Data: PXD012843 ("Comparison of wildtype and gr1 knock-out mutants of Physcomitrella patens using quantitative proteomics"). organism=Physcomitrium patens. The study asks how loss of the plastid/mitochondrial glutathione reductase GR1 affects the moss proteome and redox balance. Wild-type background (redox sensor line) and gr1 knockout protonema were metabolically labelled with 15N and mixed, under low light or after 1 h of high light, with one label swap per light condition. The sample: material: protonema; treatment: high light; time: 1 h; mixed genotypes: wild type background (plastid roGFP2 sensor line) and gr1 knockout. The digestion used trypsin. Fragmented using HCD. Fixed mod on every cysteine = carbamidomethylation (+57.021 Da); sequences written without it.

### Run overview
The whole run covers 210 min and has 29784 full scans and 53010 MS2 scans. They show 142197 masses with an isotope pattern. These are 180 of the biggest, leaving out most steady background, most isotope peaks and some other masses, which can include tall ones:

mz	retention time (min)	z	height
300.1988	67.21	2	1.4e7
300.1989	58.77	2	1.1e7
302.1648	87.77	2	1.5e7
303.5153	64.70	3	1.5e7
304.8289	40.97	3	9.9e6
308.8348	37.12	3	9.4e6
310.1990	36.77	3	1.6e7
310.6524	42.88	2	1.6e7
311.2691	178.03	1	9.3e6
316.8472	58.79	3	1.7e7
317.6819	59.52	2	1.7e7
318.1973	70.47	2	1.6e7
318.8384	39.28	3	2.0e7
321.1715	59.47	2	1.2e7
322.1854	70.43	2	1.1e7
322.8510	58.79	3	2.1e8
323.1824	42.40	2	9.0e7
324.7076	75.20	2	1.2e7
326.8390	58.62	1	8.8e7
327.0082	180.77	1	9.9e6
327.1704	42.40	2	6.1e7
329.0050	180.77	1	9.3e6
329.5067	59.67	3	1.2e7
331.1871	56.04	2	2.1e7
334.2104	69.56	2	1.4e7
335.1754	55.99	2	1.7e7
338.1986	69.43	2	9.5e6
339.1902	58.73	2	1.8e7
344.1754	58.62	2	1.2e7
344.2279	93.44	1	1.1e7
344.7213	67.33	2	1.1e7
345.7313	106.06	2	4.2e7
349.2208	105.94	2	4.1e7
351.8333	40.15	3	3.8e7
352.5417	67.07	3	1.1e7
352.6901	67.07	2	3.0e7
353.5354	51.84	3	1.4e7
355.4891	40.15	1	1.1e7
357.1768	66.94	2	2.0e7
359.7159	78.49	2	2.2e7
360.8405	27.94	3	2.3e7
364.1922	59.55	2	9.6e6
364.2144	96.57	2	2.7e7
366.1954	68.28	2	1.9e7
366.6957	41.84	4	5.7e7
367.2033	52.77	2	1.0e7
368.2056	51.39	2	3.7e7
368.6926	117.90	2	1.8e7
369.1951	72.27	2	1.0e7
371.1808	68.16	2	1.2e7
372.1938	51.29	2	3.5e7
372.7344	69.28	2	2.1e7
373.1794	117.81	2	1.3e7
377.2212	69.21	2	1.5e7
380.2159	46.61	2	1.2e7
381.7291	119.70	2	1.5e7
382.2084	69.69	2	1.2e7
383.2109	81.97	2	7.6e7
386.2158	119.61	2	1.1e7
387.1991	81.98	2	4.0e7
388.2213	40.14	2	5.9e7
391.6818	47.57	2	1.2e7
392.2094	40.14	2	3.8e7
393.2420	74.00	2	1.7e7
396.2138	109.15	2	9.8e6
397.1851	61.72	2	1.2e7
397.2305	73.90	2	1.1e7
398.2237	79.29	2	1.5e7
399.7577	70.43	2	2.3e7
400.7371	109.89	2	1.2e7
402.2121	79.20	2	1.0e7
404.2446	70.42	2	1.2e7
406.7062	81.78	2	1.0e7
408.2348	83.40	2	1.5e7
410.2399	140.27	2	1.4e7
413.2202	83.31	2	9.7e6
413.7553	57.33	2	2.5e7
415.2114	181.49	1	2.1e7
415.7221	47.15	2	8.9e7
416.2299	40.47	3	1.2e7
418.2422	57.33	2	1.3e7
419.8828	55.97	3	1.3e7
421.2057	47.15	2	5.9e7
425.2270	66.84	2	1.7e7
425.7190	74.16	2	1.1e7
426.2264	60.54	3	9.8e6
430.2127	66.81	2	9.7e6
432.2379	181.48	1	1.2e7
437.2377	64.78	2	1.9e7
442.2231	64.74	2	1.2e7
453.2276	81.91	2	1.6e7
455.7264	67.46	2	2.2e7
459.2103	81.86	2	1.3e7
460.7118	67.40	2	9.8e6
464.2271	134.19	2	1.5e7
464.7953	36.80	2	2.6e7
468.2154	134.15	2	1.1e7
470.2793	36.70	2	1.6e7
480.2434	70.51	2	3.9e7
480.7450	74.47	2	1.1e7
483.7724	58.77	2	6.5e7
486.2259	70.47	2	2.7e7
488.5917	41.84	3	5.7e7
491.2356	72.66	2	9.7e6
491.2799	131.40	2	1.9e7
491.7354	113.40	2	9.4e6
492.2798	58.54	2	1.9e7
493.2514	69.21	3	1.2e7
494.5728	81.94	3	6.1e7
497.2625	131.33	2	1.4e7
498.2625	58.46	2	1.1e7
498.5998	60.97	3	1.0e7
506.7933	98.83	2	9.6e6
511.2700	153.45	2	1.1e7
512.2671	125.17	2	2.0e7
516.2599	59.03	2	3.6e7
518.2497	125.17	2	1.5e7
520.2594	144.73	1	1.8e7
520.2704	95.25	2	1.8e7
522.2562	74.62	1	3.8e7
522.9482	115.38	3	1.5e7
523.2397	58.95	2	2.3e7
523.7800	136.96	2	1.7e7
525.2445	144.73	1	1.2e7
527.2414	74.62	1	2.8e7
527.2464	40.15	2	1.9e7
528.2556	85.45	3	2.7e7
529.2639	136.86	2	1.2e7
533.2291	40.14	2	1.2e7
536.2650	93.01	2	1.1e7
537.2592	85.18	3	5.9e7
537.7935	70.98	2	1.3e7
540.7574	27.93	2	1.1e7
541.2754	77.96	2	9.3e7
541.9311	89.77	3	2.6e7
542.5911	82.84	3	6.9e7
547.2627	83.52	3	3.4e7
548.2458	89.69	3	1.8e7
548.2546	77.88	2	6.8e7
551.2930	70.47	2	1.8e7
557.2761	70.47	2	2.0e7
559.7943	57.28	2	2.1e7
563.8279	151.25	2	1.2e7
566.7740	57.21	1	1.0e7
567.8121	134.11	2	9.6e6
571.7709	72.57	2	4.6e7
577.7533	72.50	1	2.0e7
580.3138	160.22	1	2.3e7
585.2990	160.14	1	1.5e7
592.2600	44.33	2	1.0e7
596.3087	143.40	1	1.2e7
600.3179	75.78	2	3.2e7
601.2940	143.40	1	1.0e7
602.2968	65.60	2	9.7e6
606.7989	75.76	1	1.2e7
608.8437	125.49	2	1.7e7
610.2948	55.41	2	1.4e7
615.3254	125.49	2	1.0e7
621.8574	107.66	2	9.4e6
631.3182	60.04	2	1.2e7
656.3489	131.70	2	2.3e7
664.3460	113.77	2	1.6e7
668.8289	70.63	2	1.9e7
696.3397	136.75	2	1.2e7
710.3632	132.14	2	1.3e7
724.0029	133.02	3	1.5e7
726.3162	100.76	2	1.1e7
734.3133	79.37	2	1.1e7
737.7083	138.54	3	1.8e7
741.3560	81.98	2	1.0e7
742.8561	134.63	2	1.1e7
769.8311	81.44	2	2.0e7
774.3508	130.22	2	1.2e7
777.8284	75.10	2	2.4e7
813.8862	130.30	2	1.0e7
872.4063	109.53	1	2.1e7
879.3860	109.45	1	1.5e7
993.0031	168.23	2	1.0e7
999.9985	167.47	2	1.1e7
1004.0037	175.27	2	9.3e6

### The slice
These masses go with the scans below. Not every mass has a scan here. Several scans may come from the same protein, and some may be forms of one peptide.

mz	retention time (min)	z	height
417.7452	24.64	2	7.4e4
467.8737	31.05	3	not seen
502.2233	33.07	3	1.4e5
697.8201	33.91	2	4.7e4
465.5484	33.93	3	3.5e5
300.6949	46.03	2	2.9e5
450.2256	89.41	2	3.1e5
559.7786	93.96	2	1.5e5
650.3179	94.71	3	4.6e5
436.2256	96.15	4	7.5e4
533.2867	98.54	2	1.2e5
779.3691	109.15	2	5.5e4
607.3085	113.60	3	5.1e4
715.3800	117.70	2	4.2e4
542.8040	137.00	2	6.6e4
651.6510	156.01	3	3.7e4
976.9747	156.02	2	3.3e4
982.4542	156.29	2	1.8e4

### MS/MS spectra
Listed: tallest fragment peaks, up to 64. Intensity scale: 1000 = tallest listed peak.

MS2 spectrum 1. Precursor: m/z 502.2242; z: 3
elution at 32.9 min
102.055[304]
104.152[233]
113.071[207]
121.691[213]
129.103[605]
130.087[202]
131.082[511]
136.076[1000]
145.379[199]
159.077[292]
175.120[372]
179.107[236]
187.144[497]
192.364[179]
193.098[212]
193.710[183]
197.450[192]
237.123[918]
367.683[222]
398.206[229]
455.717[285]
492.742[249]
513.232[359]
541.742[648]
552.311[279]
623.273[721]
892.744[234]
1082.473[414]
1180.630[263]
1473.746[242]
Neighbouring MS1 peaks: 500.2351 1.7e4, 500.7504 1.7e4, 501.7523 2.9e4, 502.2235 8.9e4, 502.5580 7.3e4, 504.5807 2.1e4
Peak assignments:
136.08  immonium Y
623.27  y11++
541.74  y10++
129.10  y1-H2O+
131.08  a2+
1082.47  y10+
513.23  y9++
102.06  immonium E
159.08  b2+
455.72  y8++
552.31  y5+
398.21  y7++
130.09  y1-NH3+
Top candidate: ASTYGDDNEGGYKK
P(correct): 99%

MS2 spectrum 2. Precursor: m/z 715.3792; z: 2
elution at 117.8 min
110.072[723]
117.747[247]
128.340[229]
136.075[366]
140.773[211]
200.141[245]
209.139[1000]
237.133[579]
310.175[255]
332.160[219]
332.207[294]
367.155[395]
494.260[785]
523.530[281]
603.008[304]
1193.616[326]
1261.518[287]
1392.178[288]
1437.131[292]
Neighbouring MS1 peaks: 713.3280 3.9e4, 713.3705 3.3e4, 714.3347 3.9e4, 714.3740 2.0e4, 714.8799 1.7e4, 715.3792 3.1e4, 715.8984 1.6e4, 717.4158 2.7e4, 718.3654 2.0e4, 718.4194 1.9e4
Peak assignments:
209.14  a2+
494.26  y4+
110.07  immonium H
237.13  b2+
136.08  immonium Y
1193.62  y10+
332.21  b3-H2O+
310.18  y2+
Top candidate: HVIQDMLVPSYK
P(correct): 90%

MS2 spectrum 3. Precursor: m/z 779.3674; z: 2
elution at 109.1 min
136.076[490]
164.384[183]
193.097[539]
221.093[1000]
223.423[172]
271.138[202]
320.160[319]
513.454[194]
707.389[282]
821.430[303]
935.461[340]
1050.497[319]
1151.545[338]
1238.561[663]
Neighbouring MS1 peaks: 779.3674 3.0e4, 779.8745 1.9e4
Peak assignments:
221.09  b2+
1238.56  y12+
193.10  a2+
136.08  immonium Y
935.46  y9+
1151.55  y11+
1050.50  y10+
320.16  b3+
821.43  y8+
707.39  y7+
Top candidate: GYVSTDNNGGFASIR
P(correct): 99%

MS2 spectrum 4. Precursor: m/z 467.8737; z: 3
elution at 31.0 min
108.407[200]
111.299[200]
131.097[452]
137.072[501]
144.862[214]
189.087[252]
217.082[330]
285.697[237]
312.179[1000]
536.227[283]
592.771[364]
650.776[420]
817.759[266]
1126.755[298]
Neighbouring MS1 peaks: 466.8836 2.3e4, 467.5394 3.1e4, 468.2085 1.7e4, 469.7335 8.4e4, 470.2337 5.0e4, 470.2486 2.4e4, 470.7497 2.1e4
Peak assignments:
312.18  y2+
592.77  y9++
217.08  b2+
536.23  y8++
189.09  a2+
Top candidate: TDIDDEERDHR at M+1
P(correct): 85%

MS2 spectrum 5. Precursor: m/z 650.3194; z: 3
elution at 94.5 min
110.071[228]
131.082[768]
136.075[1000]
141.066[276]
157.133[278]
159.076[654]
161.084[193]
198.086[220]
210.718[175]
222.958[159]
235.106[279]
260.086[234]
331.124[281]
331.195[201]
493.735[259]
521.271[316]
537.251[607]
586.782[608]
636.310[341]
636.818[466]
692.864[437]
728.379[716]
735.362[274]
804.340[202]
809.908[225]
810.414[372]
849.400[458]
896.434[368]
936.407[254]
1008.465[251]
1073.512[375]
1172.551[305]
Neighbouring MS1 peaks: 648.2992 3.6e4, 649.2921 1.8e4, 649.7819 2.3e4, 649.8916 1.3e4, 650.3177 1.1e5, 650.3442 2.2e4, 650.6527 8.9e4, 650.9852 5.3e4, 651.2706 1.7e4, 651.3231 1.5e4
Peak assignments:
136.08  immonium Y
131.08  a2+
728.38  y14++
159.08  b2+
586.78  y11++
537.25  y10++
849.40  y8+
692.86  y13++
1073.51  y10+
810.41  y15++ M+1
636.31  y12++
521.27  y5+
1172.55  y11+
331.12  b4+
235.11  int YA
141.07  b2-H2O+
735.36  y7+
493.74  y9++
260.09  int SGD
110.07  immonium H
809.91  y15++
198.09  b3-H2O+
Top candidate: ASGDYAIVVSHNVDSGTTR
P(correct): 99%

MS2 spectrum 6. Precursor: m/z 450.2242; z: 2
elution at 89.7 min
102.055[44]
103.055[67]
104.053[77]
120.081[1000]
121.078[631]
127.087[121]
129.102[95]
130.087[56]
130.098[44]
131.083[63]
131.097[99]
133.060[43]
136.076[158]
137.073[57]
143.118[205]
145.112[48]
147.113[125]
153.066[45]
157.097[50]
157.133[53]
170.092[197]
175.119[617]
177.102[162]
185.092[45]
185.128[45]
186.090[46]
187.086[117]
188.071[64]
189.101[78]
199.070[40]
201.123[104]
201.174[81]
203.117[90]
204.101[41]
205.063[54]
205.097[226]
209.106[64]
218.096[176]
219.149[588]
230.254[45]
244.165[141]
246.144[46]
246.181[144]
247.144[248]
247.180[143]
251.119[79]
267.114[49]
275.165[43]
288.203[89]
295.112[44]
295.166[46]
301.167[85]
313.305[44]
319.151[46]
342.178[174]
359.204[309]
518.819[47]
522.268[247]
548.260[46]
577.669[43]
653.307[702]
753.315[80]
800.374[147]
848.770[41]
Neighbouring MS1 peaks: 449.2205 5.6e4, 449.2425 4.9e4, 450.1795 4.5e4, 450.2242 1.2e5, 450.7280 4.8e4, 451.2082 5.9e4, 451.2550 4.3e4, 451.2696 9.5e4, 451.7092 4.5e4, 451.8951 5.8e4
Peak assignments:
120.08  immonium F
653.31  y5+
175.12  y1+
219.15  a2+
359.20  y3+
247.14  b2+
522.27  y4+
342.18  y3-NH3+
136.08  immonium Y
800.37  y6+
104.05  immonium M
157.10  int PS-CO
267.11  int MY-CO
185.09  int PS
295.11  int MY
Top candidate: VFMYPSR
P(correct): 98%

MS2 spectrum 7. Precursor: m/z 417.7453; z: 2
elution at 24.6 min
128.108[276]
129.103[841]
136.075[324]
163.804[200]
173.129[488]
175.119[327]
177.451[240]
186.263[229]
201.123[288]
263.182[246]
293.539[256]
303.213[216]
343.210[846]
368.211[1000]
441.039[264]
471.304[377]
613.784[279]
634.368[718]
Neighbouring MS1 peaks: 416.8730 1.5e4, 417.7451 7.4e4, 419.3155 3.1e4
Peak assignments:
368.21  y6++
343.21  y3+
634.37  y5+
173.13  a2+
471.30  y4+
175.12  y1+
136.08  immonium Y
201.12  b2+
Top candidate: VTYKPAR
P(correct): 99%

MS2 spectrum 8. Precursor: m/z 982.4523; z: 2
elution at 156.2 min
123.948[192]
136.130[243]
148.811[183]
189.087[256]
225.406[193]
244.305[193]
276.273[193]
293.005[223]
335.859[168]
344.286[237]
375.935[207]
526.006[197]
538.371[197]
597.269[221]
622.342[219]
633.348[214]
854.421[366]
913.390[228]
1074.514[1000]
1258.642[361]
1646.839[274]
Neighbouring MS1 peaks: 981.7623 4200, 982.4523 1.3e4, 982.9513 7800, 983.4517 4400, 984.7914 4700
Peak assignments:
1074.51  y10+
854.42  y8+
1258.64  y12+
189.09  b2+
Top candidate: TSTDWDALGYTSGFDTVK
P(correct): 60%

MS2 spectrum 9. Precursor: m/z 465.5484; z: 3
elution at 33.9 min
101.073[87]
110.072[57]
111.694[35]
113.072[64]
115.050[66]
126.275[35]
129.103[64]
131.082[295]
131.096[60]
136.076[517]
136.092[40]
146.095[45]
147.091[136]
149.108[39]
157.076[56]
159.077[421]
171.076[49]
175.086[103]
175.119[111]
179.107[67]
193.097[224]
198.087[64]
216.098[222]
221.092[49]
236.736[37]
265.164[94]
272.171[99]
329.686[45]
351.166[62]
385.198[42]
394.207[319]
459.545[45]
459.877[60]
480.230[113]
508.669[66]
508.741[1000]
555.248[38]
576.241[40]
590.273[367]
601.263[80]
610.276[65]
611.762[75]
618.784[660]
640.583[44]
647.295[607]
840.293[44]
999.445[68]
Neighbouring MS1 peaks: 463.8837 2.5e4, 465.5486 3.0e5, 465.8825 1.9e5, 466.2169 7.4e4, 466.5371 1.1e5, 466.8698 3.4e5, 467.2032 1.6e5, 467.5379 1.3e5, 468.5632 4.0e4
Peak assignments:
508.74  y9++
618.78  y11++
647.30  y12++
136.08  immonium Y
159.08  b2+
590.27  y10++
394.21  y6++
131.08  a2+
193.10  int GY-CO
216.10  b3+
480.23  y8++
175.12  y1+
272.17  y2+
265.16  y4++
999.45  y9-NH3+
115.05  int GG
610.28  y11-NH3++
198.09  b3-H2O+
459.88  parent-NH3+++
221.09  int GY
459.55  parent-H2O+++
329.69  y5++
385.20  y6-H2O++
Top candidate: TGGYGGDEETRPR
P(correct): 99%

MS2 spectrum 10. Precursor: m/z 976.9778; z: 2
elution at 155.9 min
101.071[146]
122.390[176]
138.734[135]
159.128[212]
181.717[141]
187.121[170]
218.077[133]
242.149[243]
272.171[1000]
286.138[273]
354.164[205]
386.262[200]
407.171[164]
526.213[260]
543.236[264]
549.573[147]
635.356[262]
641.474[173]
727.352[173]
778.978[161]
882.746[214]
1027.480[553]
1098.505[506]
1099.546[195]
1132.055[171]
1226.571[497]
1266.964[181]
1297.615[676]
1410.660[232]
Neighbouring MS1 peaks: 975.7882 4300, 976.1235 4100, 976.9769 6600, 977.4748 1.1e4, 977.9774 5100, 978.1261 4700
Peak assignments:
272.17  y2+
1297.62  y11+
1027.48  y8+
1098.51  y9+
1226.57  y10+
286.14  b3+
543.24  b5+
635.36  y5+
526.21  b5-NH3+
242.15  int LQ
727.35  b7+
101.07  immonium Q
Top candidate: GDLQELAQAYNDSYIPR
P(correct): 90%

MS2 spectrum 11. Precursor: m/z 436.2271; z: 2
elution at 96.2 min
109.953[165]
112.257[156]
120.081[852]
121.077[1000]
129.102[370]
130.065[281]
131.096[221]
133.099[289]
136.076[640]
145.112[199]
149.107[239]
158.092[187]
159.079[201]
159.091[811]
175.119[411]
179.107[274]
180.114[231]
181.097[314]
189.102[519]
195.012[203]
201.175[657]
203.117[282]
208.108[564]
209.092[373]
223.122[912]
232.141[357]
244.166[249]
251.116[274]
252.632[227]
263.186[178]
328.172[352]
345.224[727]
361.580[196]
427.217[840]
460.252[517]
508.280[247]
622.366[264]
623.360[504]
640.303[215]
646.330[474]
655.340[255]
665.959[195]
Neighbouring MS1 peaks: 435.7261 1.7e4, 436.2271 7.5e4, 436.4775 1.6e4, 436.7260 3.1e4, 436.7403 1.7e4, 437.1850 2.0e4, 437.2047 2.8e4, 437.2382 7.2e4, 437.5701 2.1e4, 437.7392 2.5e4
Peak assignments:
427.22  parent-H2O++
159.09  immonium W
345.22  y3+
208.11  b2-H2O+
460.25  y4+
646.33  y5+
175.12  y1+
209.09  b2-NH3+
232.14  y2+
640.30  b5+
158.09  y1-NH3+
Top candidate: QPWDIGR
P(correct): 90%

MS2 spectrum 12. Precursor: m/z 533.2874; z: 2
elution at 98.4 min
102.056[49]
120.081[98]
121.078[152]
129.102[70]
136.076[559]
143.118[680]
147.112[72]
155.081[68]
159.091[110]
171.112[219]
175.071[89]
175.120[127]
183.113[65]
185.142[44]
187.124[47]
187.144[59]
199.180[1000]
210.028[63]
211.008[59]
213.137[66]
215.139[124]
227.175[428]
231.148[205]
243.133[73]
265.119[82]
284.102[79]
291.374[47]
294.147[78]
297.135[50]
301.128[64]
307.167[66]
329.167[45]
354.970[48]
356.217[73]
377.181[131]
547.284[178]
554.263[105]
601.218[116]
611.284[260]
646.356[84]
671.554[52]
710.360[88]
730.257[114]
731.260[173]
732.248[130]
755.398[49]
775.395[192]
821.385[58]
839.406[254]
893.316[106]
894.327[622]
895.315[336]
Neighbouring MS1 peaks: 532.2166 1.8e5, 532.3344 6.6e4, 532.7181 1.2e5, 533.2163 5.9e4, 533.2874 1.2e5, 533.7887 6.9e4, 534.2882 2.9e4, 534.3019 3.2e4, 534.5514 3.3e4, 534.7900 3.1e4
Peak assignments:
199.18  a2+
136.08  immonium Y
227.18  b2+
611.28  y5+
839.41  y7+
775.40  y7-CH4SO+
547.28  y5-CH4SO+
554.26  y4+
710.36  y6+
646.36  y6-CH4SO+
294.15  y2+
356.22  b3+
147.11  y1+
129.10  y1-H2O+
821.39  y7-H2O+
102.06  immonium E
Top candidate: LIEVGPYM(ox)K
P(correct): 99%

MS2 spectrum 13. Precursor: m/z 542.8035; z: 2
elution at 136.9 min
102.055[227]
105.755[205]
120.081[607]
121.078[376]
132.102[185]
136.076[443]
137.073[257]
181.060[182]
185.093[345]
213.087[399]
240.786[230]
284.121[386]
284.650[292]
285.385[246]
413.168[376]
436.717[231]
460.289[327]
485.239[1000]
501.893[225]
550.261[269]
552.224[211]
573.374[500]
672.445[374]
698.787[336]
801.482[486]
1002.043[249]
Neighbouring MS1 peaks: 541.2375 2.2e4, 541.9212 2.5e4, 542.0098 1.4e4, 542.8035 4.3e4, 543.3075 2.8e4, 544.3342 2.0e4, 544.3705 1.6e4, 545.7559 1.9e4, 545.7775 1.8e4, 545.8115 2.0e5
Peak assignments:
573.37  y5+
801.48  y7+
213.09  b2+
284.12  b3+
413.17  b4+
672.45  y6+
185.09  a2+
460.29  y4+
102.06  immonium E
Top candidate: DPAEVIATLR
P(correct): 99%

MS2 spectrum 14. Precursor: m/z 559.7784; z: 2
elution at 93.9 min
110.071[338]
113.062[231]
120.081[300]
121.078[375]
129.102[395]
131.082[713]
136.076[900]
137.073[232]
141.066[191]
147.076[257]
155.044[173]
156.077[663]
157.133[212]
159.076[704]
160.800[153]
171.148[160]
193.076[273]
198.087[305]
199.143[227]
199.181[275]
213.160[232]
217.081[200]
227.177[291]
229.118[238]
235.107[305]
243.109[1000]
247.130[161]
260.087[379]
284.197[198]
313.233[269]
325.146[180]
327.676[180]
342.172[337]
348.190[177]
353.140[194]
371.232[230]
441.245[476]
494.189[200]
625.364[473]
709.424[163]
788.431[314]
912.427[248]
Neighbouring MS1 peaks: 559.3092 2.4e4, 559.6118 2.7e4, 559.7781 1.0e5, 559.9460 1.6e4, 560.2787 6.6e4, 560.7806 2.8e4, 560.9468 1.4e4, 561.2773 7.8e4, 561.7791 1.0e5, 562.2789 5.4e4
Peak assignments:
243.11  y2+
136.08  immonium Y
131.08  a2+
159.08  b2+
156.08  y1+
441.25  y4+
625.36  y6+
260.09  int SGD
110.07  immonium H
788.43  y7+
198.09  b3-H2O+
235.11  int YA
213.16  int IV
199.14  int VV
494.19  b5+
284.20  int AIV
141.07  b2-H2O+
348.19  int YAI
171.15  int VV-CO
Top candidate: ASGDYAIVVSH
P(correct): 99%

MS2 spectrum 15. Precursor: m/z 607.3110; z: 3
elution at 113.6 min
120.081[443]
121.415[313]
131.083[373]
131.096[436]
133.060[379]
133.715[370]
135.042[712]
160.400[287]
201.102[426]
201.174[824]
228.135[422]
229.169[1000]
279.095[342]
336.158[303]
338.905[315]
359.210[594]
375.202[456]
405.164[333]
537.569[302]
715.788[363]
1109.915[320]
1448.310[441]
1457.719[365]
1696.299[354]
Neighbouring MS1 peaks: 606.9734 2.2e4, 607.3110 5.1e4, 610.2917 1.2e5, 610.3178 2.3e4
Peak assignments: nothing assigned
Top candidate: not identified

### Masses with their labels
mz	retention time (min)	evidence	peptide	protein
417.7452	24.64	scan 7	VTYKPAR	Delta(24)-sterol reductase (A9SWY7)
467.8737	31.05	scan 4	TDIDDEERDHR at M+1	Uncharacterized protein (A0A2K1KE26)
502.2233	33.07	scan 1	ASTYGDDNEGGYKK	Uncharacterized protein (A0A2K1KE26)
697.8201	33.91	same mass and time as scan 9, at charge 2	TGGYGGDEETRPR	Uncharacterized protein (A0A2K1KE26)
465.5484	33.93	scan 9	TGGYGGDEETRPR	Uncharacterized protein (A0A2K1KE26)
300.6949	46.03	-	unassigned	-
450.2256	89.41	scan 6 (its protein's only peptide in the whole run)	VFMYPSR	Ribosomal protein L35Ae (A0A7I4DFM6) (rests on one peptide)
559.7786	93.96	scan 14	ASGDYAIVVSH	Ribosomal protein L2 C-terminal domain-containing protein (A0A7I4AR25)
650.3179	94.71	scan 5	ASGDYAIVVSHNVDSGTTR	Ribosomal protein L2 C-terminal domain-containing protein (A0A7I4AR25)
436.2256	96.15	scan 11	QPWDIGR	NAD(P)-binding domain-containing protein (A9RF95)
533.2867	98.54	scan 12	LIEVGPYM(ox)K	Delta(24)-sterol reductase (A9SWY7)
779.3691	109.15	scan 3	GYVSTDNNGGFASIR	NAD(P)-binding domain-containing protein (A9RF95)
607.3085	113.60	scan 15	unassigned	-
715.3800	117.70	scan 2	HVIQDMLVPSYK	Delta(24)-sterol reductase (A9SWY7)
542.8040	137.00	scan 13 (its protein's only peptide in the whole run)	DPAEVIATLR	Ribulose-phosphate 3-epimerase (A9RDV0) (rests on one peptide)
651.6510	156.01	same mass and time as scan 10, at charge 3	GDLQELAQAYNDSYIPR	Delta(24)-sterol reductase (A9SWY7)
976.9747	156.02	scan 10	GDLQELAQAYNDSYIPR	Delta(24)-sterol reductase (A9SWY7)
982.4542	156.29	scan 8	TSTDWDALGYTSGFDTVK (uncertain)	NAD(P)-binding domain-containing protein (A9RF95), if the peptide is right

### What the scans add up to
- Scans 1, 4 and 9: 3 peptides of Uncharacterized protein (LOC112283797, A0A2K1KE26). These scans cover residues 25-38, 67-79 and 112-122 of its 239 residues.
- Scans 2, 7, 10 and 12: 4 peptides of Delta(24)-sterol reductase (LOC112284728, A9SWY7). These scans cover residues 228-260 and 392-403 of its 566 residues.
- Scans 3 and 11: 2 peptides of NAD(P)-binding domain-containing protein (LOC112278073, A9RF95). These scans cover residues 68-74 and 297-311 of its 591 residues. Scan 8 may belong here too.
- Scans 5 and 14: 2 peptides of Ribosomal protein L2 C-terminal domain-containing protein (LOC112281687, A0A7I4AR25). These scans cover residues 129-147 of its 268 residues.